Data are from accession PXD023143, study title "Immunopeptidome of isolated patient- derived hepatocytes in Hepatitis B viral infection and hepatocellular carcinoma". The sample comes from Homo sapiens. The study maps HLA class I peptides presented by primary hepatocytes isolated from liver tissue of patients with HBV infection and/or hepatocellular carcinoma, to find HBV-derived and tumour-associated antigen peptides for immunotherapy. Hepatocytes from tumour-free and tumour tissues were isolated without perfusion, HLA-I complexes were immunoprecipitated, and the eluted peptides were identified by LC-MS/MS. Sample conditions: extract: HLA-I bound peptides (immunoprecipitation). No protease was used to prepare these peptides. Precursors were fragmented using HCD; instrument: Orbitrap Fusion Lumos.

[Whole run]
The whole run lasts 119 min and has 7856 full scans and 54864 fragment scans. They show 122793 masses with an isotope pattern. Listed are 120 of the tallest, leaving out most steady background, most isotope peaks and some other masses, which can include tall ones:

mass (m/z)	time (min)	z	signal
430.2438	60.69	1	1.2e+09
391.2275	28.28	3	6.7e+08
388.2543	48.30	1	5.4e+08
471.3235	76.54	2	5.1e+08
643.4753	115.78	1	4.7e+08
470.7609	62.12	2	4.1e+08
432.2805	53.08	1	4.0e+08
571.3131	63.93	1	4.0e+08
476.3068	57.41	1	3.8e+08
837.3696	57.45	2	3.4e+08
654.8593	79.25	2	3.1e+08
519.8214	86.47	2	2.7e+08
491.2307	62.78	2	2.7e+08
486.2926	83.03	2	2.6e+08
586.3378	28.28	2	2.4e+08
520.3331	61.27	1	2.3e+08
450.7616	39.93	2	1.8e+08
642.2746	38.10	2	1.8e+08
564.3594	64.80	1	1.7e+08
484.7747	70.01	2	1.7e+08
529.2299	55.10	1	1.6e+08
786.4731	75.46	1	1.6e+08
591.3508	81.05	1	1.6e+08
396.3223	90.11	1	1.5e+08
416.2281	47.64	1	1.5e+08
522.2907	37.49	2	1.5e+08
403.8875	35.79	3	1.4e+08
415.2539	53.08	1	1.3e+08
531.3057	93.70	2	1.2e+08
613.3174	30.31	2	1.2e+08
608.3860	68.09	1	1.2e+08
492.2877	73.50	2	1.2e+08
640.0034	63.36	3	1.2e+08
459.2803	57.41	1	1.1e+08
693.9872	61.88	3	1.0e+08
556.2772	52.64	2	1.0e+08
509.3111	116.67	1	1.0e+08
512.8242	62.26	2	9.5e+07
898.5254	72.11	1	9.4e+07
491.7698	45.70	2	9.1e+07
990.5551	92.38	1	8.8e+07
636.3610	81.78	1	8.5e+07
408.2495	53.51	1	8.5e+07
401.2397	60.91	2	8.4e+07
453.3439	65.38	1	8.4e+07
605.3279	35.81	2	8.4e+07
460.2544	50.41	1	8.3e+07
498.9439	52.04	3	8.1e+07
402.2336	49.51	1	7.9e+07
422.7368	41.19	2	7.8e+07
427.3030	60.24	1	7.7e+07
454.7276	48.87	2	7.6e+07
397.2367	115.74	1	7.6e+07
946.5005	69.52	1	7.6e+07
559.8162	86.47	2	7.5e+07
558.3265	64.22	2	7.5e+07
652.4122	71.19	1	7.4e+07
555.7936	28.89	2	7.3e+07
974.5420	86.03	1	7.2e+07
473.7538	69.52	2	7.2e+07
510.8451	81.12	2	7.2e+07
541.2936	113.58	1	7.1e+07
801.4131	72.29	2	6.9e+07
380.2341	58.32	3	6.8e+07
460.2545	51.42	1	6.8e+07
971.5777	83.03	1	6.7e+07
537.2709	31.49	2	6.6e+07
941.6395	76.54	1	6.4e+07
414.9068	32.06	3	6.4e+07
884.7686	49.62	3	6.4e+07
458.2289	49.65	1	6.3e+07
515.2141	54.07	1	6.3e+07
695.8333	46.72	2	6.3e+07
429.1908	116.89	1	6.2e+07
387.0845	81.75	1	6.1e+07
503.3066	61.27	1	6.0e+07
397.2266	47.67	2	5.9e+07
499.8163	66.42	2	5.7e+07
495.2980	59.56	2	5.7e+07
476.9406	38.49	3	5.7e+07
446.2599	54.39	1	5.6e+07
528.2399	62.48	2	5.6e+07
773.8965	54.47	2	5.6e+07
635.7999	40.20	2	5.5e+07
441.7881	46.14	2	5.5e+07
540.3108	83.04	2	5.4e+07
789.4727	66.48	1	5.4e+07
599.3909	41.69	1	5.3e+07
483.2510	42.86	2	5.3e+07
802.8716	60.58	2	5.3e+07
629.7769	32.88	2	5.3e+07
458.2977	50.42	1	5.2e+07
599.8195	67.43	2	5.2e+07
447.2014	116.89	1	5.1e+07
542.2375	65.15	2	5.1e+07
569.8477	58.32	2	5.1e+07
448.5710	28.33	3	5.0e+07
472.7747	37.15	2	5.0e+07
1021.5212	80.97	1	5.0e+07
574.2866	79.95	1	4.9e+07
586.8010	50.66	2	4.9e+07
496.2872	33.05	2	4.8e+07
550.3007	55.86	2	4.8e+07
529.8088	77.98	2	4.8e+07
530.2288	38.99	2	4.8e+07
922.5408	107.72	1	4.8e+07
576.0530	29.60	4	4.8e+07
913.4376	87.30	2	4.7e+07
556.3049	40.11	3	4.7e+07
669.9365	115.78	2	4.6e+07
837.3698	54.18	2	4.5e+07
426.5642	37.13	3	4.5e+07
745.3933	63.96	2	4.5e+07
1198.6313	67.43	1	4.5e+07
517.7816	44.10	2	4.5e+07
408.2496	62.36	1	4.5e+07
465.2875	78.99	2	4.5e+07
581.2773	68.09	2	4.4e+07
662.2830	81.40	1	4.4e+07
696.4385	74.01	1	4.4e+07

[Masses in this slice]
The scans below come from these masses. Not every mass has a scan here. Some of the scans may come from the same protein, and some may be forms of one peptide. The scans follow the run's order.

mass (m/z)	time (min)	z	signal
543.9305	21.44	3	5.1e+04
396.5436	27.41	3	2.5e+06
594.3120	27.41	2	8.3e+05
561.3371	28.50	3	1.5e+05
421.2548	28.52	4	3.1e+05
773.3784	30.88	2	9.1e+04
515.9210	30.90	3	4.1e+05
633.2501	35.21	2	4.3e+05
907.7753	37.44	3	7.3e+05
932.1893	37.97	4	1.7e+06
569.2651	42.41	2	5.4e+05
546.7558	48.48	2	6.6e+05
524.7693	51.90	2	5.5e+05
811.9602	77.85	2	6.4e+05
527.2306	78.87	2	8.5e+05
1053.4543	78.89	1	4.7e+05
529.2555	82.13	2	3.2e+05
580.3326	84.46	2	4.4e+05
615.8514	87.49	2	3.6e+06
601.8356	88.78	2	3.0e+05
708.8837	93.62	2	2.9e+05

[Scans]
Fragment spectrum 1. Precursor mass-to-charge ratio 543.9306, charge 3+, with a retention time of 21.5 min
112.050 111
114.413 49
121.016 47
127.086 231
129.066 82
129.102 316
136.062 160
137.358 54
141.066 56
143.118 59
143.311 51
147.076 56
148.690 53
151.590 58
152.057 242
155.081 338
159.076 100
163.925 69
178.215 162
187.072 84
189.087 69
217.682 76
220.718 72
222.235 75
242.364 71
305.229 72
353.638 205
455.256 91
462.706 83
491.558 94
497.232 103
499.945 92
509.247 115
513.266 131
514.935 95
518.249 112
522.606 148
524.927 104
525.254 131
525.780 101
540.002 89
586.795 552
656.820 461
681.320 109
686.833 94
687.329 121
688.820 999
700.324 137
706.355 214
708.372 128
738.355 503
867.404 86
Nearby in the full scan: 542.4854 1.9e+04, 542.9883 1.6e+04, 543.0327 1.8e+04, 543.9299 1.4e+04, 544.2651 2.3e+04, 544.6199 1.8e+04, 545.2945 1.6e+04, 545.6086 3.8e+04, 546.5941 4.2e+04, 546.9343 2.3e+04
Sequence: no peptide assigned

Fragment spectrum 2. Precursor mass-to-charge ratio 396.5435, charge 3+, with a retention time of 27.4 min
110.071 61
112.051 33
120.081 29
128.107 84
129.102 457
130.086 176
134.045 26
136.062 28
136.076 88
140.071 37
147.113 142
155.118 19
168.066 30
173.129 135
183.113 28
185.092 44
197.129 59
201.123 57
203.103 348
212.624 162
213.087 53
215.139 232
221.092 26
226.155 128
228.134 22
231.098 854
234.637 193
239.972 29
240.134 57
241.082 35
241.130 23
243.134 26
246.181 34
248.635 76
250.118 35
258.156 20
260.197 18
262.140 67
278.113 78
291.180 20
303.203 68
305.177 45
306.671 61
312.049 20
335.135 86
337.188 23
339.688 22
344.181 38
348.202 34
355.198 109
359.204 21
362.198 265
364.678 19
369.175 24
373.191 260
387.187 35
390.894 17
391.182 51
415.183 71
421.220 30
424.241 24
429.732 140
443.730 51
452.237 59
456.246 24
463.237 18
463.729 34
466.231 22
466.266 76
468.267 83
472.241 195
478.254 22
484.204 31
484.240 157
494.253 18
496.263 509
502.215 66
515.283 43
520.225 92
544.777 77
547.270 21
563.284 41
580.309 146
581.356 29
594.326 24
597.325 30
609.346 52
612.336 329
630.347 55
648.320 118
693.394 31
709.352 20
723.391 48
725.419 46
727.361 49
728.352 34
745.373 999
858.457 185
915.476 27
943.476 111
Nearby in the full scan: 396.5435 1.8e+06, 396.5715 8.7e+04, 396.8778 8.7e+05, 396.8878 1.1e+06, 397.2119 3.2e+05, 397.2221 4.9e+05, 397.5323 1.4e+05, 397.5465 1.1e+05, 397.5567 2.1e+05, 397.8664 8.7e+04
Sequence: VTEIPKEEKD
Chance of being right: 0.99
Source protein: 60 kDa heat shock protein, mitochondrial (HSPD1, P10809)
Annotation:
m/z 134.045: y1
m/z 262.140: y2
m/z 391.182: y3
m/z 520.225: y4
m/z 648.320: y5
m/z 745.373: y6
m/z 373.191: y6 2+
m/z 858.457: y7
m/z 429.732: y7 2+
m/z 494.253: y8 2+
m/z 544.777: y9 2+
m/z 201.123: b2
m/z 502.215: y4-H2O
m/z 727.361: y6-H2O
m/z 728.352: y6-NH3
m/z 364.678: y6-NH3 2+
m/z 421.220: y7-NH3 2+
m/z 183.113: b2-H2O
m/z 173.129: a2
m/z 337.188: int. PKE-H2O
m/z 344.181: int. TEI
m/z 355.198: int. PKE
m/z 369.175: int. KEE-H2O
m/z 387.187: int. KEE
m/z 484.240: int. PKEE
m/z 515.283: int. KEEK
m/z 612.336: int. PKEEK
Further peaks fit a co-eluting peptide: TRTHINYGVK (3+), giving y1 147.113, y2 246.181, b2 258.156, y3 303.203, b3 359.204, y4 466.266, b4 496.263, y5 580.309, b5 609.346, y6 693.394, b6 723.391, b8 943.476

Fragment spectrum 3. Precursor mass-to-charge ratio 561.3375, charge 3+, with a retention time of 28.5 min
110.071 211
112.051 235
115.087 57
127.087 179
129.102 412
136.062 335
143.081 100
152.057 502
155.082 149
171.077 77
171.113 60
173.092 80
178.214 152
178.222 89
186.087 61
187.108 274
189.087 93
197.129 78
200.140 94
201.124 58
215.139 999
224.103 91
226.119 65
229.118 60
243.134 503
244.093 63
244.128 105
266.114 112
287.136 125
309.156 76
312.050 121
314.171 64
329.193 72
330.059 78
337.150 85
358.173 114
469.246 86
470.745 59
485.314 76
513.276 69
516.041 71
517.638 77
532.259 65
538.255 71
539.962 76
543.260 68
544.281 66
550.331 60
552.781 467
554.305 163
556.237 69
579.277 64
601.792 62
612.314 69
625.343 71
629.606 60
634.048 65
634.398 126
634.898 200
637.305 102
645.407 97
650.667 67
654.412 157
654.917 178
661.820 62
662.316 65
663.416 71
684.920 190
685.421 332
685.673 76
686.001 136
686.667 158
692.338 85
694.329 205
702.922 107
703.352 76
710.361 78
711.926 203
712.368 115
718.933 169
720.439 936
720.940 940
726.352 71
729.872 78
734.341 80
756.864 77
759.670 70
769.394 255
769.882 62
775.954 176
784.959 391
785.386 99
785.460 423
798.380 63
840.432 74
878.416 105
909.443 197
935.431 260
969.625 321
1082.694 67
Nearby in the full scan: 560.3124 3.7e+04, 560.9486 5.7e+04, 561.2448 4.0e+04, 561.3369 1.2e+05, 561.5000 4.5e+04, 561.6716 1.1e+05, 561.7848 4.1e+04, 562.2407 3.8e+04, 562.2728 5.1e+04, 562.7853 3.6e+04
Sequence: LEATGQLPVKKGKAKN
Chance of being right: 0.90
Source protein: Elongation factor G, mitochondrial (GFM1, Q96RP9)
Annotation:
m/z 645.407: y6
m/z 969.625: y9
m/z 485.314: y9 2+
m/z 634.398: y12 2+
m/z 684.920: y13 2+
m/z 720.439: y14 2+
m/z 784.959: y15 2+
m/z 243.134: b2
m/z 314.171: b3
m/z 244.128: y2-NH3
m/z 711.926: y14-NH3 2+
m/z 775.954: y15-H2O 2+
m/z 215.139: a2
m/z 287.136: int. TGQ
m/z 358.173: int. ATGQ
m/z 720.940: y14 2+ iso1
m/z 785.460: y15 2+ iso1

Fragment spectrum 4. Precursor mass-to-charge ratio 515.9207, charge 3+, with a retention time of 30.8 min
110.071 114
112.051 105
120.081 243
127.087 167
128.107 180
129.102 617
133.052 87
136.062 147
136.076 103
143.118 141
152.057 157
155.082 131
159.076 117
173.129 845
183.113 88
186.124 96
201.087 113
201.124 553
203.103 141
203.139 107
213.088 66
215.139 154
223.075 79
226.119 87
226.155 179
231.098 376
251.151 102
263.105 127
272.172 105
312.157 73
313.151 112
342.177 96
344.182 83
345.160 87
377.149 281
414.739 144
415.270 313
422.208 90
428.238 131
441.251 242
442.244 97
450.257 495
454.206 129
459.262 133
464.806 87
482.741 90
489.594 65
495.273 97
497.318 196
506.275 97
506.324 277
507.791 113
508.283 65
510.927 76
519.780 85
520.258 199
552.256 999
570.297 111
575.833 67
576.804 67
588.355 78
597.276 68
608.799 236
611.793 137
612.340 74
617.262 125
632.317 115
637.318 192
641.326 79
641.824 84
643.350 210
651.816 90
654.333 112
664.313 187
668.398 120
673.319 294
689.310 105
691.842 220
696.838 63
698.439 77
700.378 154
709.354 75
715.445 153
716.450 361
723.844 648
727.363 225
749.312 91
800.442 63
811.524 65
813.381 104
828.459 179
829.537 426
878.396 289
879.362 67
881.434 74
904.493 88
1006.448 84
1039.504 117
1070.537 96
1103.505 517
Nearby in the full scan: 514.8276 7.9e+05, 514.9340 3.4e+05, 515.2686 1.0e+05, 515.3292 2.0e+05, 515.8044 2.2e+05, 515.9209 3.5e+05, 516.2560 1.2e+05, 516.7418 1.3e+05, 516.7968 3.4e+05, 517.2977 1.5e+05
Relative to scan 2, the neutral mass is about 358.13 Da heavier. Recurring here: scan 2's b2. Moved by the same mass, divided by the ion's charge: that scan's y3 to 749.312 (y7 here), y5 to 1006.448 (y9 here), y6 to 1103.505 (y10 here), y6 2+ to 552.256 (y10 2+ here), y7 2+ to 608.799 (y11 2+ here).
Sequence: VTEIPKEEKDPGM(ox)G
Chance of being right: 0.99
Source protein: 60 kDa heat shock protein, mitochondrial (HSPD1, P10809)
Annotation:
m/z 223.075: y2
m/z 377.149: y4
m/z 749.312: y7
m/z 1006.448: y9
m/z 1103.505: y10
m/z 552.256: y10 2+
m/z 608.799: y11 2+
m/z 673.319: y12 2+
m/z 723.844: y13 2+
m/z 201.124: b2
m/z 668.398: b6
m/z 159.076: y2-CH4SO
m/z 313.151: y4-CH4SO
m/z 1039.504: y10-CH4SO
m/z 520.258: y10-CH4SO 2+
m/z 664.313: y12-H2O 2+
m/z 691.842: y13-CH4SO 2+
m/z 183.113: b2-H2O
m/z 312.157: b3-H2O
m/z 173.129: a2
m/z 344.182: int. TEI
m/z 612.340: int. PKEEK
m/z 727.363: int. PKEEKD

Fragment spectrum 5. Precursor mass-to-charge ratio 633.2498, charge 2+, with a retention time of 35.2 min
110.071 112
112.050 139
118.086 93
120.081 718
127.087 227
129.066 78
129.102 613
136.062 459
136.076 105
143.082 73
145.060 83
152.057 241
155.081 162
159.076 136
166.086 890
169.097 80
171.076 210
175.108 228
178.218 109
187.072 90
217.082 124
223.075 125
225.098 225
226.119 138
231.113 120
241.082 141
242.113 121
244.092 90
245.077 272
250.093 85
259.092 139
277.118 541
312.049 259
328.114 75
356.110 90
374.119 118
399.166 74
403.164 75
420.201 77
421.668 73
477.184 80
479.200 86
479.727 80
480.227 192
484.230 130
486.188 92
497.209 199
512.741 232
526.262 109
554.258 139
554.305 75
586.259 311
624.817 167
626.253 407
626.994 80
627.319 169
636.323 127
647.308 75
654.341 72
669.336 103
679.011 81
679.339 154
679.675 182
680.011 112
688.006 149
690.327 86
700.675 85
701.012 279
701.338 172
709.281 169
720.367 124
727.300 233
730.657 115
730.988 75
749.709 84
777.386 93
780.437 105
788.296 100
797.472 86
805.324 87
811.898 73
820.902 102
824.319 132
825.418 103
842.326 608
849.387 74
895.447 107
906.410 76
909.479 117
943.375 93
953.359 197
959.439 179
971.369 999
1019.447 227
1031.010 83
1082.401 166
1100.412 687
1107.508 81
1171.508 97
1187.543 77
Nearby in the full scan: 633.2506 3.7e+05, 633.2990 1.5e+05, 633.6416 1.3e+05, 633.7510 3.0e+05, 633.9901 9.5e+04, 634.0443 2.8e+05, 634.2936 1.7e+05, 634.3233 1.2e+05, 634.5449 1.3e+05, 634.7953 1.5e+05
Sequence: SHGSQETDEEF
Chance of being right: 0.99
Source protein: Cytochrome c oxidase subunit 5A, mitochondrial (COX5A, P20674)
Annotation:
m/z 166.086: y1
m/z 225.098: b2
m/z 497.209: b5
m/z 626.253: b6
m/z 727.300: b7
m/z 842.326: b8
m/z 421.668: b8 2+
m/z 971.369: b9
m/z 486.188: b9 2+
m/z 1100.412: b10
m/z 277.118: y2-H2O
m/z 479.200: b5-H2O
m/z 824.319: b8-H2O
m/z 953.359: b9-H2O
m/z 477.184: b9-H2O 2+
m/z 1082.401: b10-H2O
m/z 943.375: a9
m/z 356.110: int. DEE-H2O
m/z 374.119: int. DEE
m/z 110.071: H immonium
m/z 120.081: F immonium

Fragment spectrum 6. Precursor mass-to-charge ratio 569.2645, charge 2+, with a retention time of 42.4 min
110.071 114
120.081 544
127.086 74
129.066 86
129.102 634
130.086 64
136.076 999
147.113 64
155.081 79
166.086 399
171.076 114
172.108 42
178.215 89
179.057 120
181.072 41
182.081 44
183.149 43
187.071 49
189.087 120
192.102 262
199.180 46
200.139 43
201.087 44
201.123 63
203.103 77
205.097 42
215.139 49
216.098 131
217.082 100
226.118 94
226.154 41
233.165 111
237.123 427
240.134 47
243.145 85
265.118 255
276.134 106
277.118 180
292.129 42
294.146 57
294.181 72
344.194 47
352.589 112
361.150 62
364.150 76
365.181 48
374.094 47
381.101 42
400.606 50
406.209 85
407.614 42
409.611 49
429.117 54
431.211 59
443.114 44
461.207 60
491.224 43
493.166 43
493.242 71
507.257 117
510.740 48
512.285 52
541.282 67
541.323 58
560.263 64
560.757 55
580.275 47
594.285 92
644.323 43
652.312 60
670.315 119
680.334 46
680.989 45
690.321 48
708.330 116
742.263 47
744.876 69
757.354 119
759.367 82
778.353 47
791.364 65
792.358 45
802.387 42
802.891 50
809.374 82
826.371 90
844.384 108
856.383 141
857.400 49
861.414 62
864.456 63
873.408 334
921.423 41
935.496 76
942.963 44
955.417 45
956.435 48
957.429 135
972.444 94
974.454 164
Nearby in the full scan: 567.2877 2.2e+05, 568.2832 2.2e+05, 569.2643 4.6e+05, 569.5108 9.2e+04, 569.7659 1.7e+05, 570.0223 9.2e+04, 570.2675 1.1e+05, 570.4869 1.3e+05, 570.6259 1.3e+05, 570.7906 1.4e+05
Sequence: YTNKYSSQF
Chance of being right: 0.99
Source protein: Eukaryotic translation initiation factor 3 subunit D (EIF3D, O15371)
Annotation:
m/z 166.086: y1
m/z 294.146: y2
m/z 759.367: y6
m/z 873.408: y7
m/z 974.454: y8
m/z 265.118: b2
m/z 507.257: b4
m/z 670.315: b5
m/z 757.354: b6
m/z 844.384: b7
m/z 972.444: b8
m/z 276.134: y2-H2O
m/z 277.118: y2-NH3
m/z 364.150: y3-NH3
m/z 856.383: y7-NH3
m/z 957.429: y8-NH3
m/z 361.150: b3-H2O
m/z 652.312: b5-H2O
m/z 826.371: b7-H2O
m/z 955.417: b8-NH3
m/z 237.123: a2
m/z 560.263: p-H2O 2+
m/z 560.757: p-NH3 2+
m/z 216.098: int. TN
m/z 243.145: int. NK
m/z 344.194: int. TNK
m/z 406.209: int. NKY
m/z 493.242: int. NKYS
m/z 120.081: F immonium
m/z 136.076: Y immonium

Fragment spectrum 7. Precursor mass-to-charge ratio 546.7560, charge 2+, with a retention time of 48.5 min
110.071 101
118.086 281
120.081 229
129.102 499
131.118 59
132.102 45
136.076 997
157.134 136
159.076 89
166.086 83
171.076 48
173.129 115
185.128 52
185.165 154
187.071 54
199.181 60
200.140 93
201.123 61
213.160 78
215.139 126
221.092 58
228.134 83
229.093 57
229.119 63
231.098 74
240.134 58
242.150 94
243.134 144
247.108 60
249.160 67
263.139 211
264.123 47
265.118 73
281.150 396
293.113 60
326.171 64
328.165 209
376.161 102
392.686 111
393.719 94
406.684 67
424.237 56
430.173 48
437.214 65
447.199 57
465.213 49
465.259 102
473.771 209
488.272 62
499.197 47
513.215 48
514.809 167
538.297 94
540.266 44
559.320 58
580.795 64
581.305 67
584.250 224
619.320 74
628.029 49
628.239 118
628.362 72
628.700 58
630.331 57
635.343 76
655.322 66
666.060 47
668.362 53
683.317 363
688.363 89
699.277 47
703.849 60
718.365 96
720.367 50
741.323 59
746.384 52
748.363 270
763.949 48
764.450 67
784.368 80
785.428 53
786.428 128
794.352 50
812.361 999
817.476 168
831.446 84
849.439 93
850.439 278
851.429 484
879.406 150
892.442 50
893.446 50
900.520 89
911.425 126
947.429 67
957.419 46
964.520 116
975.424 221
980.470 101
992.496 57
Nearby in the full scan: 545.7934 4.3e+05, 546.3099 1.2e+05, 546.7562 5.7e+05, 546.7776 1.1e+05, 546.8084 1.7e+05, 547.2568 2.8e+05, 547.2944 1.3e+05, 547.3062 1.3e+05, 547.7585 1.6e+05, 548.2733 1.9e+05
Sequence: ALDHM(ox)VEYV
Chance of being right: 0.99
Source protein: Perilipin-3 (PLIN3, O60664)
Annotation:
m/z 118.086: y1
m/z 281.150: y2
m/z 185.128: b2
m/z 437.214: b4
m/z 584.250: b5
m/z 683.317: b6
m/z 812.361: b7
m/z 406.684: b7 2+
m/z 975.424: b8
m/z 263.139: y2-H2O
m/z 619.320: b6-CH4SO
m/z 748.363: b7-CH4SO
m/z 794.352: b7-H2O
m/z 911.425: b8-CH4SO
m/z 957.419: b8-H2O
m/z 157.134: a2
m/z 655.322: a6
m/z 784.368: a7
m/z 947.429: a8
m/z 499.197: int. DHM(ox)V
m/z 513.215: int. LDHM(ox)
m/z 110.071: H immonium
m/z 136.076: Y immonium

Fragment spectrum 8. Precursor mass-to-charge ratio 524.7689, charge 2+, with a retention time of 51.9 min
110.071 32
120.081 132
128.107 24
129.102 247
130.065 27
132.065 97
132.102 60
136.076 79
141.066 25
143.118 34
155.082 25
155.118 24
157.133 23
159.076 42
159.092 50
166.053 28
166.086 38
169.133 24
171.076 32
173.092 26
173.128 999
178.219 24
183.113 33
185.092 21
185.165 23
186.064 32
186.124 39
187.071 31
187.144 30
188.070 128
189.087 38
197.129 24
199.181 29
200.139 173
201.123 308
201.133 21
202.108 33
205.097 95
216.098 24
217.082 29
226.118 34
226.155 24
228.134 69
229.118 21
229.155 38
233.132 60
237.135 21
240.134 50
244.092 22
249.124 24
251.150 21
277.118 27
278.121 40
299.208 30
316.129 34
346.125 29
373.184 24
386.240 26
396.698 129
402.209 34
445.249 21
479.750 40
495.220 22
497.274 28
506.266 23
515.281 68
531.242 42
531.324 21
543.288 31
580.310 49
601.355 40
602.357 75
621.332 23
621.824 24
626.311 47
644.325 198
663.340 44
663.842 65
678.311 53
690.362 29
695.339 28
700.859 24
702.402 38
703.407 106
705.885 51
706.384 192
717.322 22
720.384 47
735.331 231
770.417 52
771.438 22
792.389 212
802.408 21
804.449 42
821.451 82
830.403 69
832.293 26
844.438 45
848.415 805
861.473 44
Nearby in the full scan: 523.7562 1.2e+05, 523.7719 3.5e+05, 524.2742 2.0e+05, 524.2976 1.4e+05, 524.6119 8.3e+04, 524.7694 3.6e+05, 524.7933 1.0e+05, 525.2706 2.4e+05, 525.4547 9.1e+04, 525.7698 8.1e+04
Sequence: TVLGKSEEW
Chance of being right: 0.98
Source protein: Perilipin-3 (PLIN3, O60664)
Annotation:
m/z 205.097: y1
m/z 678.311: y5
m/z 735.331: y6
m/z 848.415: y7
m/z 201.123: b2
m/z 844.438: b8
m/z 316.129: y2-H2O
m/z 717.322: y6-H2O
m/z 830.403: y7-H2O
m/z 183.113: b2-H2O
m/z 173.128: a2
m/z 299.208: int. LGK
m/z 346.125: int. SEE
m/z 386.240: int. LGKS
m/z 159.092: W immonium

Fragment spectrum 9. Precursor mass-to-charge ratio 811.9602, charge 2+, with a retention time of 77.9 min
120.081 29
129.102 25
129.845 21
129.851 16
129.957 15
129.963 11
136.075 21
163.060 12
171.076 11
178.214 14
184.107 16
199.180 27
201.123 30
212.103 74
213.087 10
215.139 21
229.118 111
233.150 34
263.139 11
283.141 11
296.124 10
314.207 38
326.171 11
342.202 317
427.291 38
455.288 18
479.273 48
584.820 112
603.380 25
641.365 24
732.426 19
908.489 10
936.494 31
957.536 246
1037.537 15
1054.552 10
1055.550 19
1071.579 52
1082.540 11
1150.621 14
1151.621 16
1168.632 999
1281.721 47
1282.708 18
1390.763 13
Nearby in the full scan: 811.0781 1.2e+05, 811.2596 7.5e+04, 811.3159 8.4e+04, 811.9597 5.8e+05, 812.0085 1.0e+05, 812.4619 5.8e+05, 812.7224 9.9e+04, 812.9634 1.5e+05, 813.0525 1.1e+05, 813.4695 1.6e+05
Sequence: IDIIPNPQERTLTL
Chance of being right: 0.99
Source protein: Heat shock protein HSP 90-beta (HSP90AB1, P08238)
Annotation:
m/z 233.150: y2
m/z 603.380: y5
m/z 732.426: y6
m/z 957.536: y8
m/z 479.273: y8 2+
m/z 1071.579: y9
m/z 1168.632: y10
m/z 584.820: y10 2+
m/z 1281.721: y11
m/z 641.365: y11 2+
m/z 229.118: b2
m/z 342.202: b3
m/z 455.288: b4
m/z 1390.763: b12
m/z 215.139: y2-H2O
m/z 1054.552: y9-NH3
m/z 1150.621: y10-H2O
m/z 201.123: a2
m/z 314.207: a3
m/z 427.291: a4
m/z 184.107: int. PN-CO
m/z 212.103: int. PN
m/z 1151.621: y10-H2O iso1

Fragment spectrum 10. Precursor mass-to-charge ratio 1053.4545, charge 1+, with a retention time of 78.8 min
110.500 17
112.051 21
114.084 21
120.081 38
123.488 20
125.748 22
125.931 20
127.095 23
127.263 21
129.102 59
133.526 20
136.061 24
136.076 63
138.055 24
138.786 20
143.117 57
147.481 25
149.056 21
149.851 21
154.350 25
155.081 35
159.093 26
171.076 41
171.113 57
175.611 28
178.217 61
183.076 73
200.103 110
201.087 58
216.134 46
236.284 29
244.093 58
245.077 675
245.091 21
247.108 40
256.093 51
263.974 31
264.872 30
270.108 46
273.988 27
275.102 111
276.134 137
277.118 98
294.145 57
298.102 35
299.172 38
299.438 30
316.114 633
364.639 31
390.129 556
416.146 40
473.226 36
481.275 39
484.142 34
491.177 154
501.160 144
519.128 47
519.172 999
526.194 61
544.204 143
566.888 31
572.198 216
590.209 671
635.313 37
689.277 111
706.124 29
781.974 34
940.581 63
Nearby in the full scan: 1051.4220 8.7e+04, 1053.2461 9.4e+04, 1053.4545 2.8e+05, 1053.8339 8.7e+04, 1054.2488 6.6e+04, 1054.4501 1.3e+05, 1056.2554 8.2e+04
Sequence: (pyro)-QYDEAVAQF
Chance of being right: 0.99
Source protein: Nuclear autoantigenic sperm protein (NASP, P49321)
Annotation:
m/z 294.145: y2
m/z 275.102: b2
m/z 390.129: b3
m/z 519.172: b4
m/z 590.209: b5
m/z 689.277: b6
m/z 276.134: y2-H2O
m/z 501.160: b4-H2O
m/z 572.198: b5-H2O
m/z 247.108: a2
m/z 491.177: a4
m/z 143.117: int. AV-CO
m/z 171.113: int. AV
m/z 183.076: int. EA-H2O
m/z 200.103: int. AQ
m/z 201.087: int. EA
m/z 245.077: int. DE
m/z 298.102: int. DEA-H2O
m/z 299.172: int. VAQ
m/z 316.114: int. DEA
m/z 120.081: F immonium
m/z 136.076: Y immonium

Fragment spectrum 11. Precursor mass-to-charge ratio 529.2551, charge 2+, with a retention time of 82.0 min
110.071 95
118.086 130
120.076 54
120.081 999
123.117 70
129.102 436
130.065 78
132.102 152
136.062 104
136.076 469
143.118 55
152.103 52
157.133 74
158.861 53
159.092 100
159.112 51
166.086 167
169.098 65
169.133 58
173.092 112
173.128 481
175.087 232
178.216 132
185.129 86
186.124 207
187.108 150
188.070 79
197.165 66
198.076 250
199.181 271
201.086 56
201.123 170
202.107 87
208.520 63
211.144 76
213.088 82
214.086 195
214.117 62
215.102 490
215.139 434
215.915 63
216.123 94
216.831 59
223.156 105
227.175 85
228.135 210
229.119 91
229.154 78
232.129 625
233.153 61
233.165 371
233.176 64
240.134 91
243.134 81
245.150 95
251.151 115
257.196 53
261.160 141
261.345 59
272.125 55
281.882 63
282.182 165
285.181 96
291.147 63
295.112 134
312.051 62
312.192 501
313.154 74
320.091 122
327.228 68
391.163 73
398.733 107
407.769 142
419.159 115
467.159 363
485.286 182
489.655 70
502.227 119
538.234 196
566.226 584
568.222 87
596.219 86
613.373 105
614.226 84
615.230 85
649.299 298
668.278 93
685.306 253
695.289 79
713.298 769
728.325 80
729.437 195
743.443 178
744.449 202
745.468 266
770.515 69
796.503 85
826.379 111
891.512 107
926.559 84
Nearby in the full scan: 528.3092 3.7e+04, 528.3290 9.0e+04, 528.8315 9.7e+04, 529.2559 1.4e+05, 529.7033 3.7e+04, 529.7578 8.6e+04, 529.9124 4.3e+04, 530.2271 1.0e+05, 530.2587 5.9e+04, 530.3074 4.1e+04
Sequence: FM(ox)GDVFINV
Chance of being right: 0.99
Source protein: Carboxylesterase 3 (CES3, Q6UWW8)
Annotation:
m/z 118.086: y1
m/z 232.129: y2
m/z 295.112: b2
m/z 467.159: b4
m/z 566.226: b5
m/z 713.298: b6
m/z 826.379: b7
m/z 214.117: y2-H2O
m/z 215.102: y2-NH3
m/z 502.227: b5-CH4SO
m/z 649.299: b6-CH4SO
m/z 695.289: b6-H2O
m/z 538.234: a5
m/z 685.306: a6
m/z 272.125: int. GDV
m/z 320.091: int. M(ox)GD
m/z 419.159: int. M(ox)GDV
m/z 120.081: F immonium

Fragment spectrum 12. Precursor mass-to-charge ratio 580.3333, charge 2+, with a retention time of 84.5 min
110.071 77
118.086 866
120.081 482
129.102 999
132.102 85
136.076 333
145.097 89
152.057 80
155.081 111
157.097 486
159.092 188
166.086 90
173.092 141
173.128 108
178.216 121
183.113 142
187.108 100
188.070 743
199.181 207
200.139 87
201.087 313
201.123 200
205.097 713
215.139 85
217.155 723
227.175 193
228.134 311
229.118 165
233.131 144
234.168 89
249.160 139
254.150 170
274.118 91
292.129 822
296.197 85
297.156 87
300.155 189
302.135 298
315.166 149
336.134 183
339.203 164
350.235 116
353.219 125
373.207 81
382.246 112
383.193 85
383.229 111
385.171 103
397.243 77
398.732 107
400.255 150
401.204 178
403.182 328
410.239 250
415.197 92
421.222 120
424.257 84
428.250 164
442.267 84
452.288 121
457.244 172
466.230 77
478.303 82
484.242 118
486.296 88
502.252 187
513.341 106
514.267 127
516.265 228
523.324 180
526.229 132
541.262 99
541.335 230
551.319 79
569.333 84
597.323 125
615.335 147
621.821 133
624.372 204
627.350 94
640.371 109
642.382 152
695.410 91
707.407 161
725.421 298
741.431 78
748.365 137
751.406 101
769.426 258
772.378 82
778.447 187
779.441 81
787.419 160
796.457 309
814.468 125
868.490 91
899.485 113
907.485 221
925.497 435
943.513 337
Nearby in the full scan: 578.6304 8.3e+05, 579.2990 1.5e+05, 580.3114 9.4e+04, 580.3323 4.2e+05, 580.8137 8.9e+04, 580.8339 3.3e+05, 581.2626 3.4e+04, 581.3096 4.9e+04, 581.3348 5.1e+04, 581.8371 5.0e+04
Sequence: GVASLLTTAEVV
Chance of being right: 0.99
Source protein: 60 kDa heat shock protein, mitochondrial (HSPD1, P10809)
Annotation:
m/z 118.086: y1
m/z 217.155: y2
m/z 157.097: b2
m/z 228.134: b3
m/z 315.166: b4
m/z 428.250: b5
m/z 541.335: b6
m/z 642.382: b7
m/z 814.468: b9
m/z 943.513: b10
m/z 297.156: b4-H2O
m/z 410.239: b5-H2O
m/z 523.324: b6-H2O
m/z 624.372: b7-H2O
m/z 725.421: b8-H2O
m/z 796.457: b9-H2O
m/z 925.497: b10-H2O
m/z 129.102: a2
m/z 200.139: a3
m/z 400.255: a5
m/z 513.341: a6
m/z 300.155: int. AEV
m/z 302.135: int. TAE
m/z 401.204: int. TAEV
m/z 403.182: int. TTAE

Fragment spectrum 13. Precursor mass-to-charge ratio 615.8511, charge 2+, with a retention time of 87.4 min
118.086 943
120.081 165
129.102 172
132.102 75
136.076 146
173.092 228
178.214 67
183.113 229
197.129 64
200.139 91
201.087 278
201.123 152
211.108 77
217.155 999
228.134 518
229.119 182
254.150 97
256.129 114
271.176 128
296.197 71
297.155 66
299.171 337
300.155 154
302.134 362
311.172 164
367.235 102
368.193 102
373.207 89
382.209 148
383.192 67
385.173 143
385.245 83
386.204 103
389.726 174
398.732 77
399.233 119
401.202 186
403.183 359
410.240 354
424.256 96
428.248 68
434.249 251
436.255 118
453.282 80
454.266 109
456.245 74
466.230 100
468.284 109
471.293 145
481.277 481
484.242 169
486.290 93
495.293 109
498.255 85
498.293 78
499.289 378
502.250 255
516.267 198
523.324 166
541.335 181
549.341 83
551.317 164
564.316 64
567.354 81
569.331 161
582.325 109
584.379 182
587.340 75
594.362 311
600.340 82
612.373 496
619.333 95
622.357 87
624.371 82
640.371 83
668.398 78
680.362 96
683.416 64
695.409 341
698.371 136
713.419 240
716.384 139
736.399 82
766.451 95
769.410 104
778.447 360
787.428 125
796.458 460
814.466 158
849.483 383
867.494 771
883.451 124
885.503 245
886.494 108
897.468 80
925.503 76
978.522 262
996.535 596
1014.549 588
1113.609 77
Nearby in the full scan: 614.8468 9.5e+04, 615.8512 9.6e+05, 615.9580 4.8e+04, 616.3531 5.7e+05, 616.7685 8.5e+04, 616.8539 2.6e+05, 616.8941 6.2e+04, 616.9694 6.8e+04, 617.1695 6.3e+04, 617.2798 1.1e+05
Relative to scan 12, this peptide measures about 71.04 Da heavier. The peaks in common include scan 12's y1 and y2. Shifted by that mass: that scan's b2 to 228.134 (b3 here), b3 to 299.171 (b4 here), b4 to 386.204 (b5 here), b5 to 499.289 (b6 here), b6 to 612.373 (b7 here).
Sequence: AGVASLLTTAEVV
Chance of being right: 0.99
Source protein: 60 kDa heat shock protein, mitochondrial (HSPD1, P10809)
Annotation:
m/z 118.086: y1
m/z 217.155: y2
m/z 619.333: y6
m/z 228.134: b3
m/z 299.171: b4
m/z 386.204: b5
m/z 499.289: b6
m/z 612.373: b7
m/z 713.419: b8
m/z 814.466: b9
m/z 885.503: b10
m/z 1014.549: b11
m/z 1113.609: b12
m/z 368.193: b5-H2O
m/z 481.277: b6-H2O
m/z 594.362: b7-H2O
m/z 695.409: b8-H2O
m/z 796.458: b9-H2O
m/z 867.494: b10-H2O
m/z 996.535: b11-H2O
m/z 200.139: a3
m/z 271.176: a4
m/z 471.293: a6
m/z 584.379: a7
m/z 173.092: int. TA
m/z 183.113: int. SL-H2O
m/z 201.087: int. AE
m/z 201.123: int. SL
m/z 211.108: int. EV-H2O
m/z 229.119: int. EV
m/z 300.155: int. AEV
m/z 302.134: int. TAE
m/z 385.245: int. ASLL
m/z 401.202: int. TAEV
m/z 403.183: int. TTAE

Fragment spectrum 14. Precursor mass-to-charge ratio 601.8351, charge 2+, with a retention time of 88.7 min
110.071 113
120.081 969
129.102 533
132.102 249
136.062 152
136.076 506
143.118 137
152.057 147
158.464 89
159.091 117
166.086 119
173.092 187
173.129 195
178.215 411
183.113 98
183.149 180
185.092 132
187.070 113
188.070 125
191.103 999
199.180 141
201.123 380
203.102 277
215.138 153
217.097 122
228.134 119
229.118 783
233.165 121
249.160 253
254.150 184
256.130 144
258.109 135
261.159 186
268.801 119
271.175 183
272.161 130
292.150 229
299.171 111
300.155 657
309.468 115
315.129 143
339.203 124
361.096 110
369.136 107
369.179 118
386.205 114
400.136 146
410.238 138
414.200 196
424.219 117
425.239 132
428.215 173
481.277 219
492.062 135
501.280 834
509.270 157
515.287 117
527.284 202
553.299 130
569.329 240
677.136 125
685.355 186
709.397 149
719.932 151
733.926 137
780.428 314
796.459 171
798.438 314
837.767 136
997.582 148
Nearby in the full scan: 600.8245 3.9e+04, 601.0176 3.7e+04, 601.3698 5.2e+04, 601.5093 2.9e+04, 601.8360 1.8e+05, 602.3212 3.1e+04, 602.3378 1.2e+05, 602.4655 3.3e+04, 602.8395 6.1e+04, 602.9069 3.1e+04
Sequence: LDAAGVASLLTTA
Chance of being right: 0.99
Source protein: 60 kDa heat shock protein, mitochondrial (HSPD1, P10809)
Annotation:
m/z 191.103: y2
m/z 292.150: y3
m/z 229.118: b2
m/z 300.155: b3
m/z 428.215: b5
m/z 527.284: b6
m/z 685.355: b8
m/z 798.438: b9
m/z 173.092: y2-H2O
m/z 509.270: b6-H2O
m/z 780.428: b9-H2O
m/z 201.123: a2
m/z 272.161: a3
m/z 228.134: int. AGV
m/z 258.109: int. DAA
m/z 299.171: int. AAGV
m/z 315.129: int. DAAG

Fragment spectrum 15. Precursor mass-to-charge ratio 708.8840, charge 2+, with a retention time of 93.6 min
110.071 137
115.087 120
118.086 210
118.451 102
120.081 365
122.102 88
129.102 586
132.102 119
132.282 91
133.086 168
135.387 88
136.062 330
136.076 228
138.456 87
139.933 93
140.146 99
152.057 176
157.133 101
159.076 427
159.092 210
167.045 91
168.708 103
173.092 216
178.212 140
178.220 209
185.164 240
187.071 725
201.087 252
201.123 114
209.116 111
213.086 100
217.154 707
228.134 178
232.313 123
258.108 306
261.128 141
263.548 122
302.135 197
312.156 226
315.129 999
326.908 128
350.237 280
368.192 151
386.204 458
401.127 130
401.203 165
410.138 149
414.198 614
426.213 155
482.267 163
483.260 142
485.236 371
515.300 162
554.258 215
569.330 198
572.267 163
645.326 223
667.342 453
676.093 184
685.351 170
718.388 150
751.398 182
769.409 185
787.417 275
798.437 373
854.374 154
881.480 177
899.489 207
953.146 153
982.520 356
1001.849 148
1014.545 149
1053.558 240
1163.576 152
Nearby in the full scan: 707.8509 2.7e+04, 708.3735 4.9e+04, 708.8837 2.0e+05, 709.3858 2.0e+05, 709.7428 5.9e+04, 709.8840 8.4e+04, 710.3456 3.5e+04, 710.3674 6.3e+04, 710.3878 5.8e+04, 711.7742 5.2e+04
Compared with scan 13, this peptide measures about 186.07 Da heavier. Shared peaks include scan 13's y1 and y2. Shifted by that mass: that scan's b3 to 414.198 (b5 here), b4 to 485.236 (b6 here), b5 to 572.267 (b7 here), b6 to 685.351 (b8 here), b7 to 798.437 (b9 here).
Sequence: DAAGVASLLTTAEVV
Chance of being right: 0.99
Source protein: 60 kDa heat shock protein, mitochondrial (HSPD1, P10809)
Annotation:
m/z 118.086: y1
m/z 217.154: y2
m/z 187.071: b2
m/z 258.108: b3
m/z 315.129: b4
m/z 414.198: b5
m/z 485.236: b6
m/z 572.267: b7
m/z 685.351: b8
m/z 798.437: b9
m/z 899.489: b10
m/z 554.258: b7-H2O
m/z 667.342: b8-H2O
m/z 881.480: b10-H2O
m/z 982.520: b11-H2O
m/z 1053.558: b12-H2O
m/z 159.076: a2
m/z 386.204: a5
m/z 173.092: int. TA
m/z 201.087: int. AE
m/z 201.123: int. SL
m/z 228.134: int. AGV
m/z 302.135: int. TAE
m/z 401.203: int. TAEV

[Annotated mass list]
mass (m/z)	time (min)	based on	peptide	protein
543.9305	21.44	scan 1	no label	-
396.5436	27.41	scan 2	VTEIPKEEKD	HSPD1
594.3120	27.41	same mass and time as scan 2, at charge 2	VTEIPKEEKD	HSPD1
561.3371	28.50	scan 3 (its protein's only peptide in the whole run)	LEATGQLPVKKGKAKN	GFM1 (rests on one peptide)
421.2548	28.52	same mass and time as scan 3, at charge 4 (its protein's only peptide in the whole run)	LEATGQLPVKKGKAKN	GFM1 (rests on one peptide)
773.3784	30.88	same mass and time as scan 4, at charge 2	VTEIPKEEKDPGM(ox)G	HSPD1
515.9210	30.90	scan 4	VTEIPKEEKDPGM(ox)G	HSPD1
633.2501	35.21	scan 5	SHGSQETDEEF	COX5A
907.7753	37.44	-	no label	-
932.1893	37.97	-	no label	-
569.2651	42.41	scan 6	YTNKYSSQF	EIF3D
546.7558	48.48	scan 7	ALDHM(ox)VEYV	PLIN3
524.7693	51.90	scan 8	TVLGKSEEW	PLIN3
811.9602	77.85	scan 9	IDIIPNPQERTLTL	HSP90AB1
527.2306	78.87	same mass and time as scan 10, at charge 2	(pyro)-QYDEAVAQF	NASP
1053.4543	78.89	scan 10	(pyro)-QYDEAVAQF	NASP
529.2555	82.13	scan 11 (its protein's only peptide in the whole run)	FM(ox)GDVFINV	CES3 (rests on one peptide)
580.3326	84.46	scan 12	GVASLLTTAEVV	HSPD1
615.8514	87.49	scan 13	AGVASLLTTAEVV	HSPD1
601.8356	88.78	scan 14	LDAAGVASLLTTA	HSPD1
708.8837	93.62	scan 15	DAAGVASLLTTAEVV	HSPD1

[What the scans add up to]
- Scans 2, 4, 12, 13, 14 and 15: 6 peptides of 60 kDa heat shock protein, mitochondrial (HSPD1, P10809). These scans cover residues 530-559 of its 573 residues.
- Scans 7 and 8: 2 peptides of Perilipin-3 (PLIN3, O60664). These scans cover residues 191-199 and 400-408 of its 434 residues.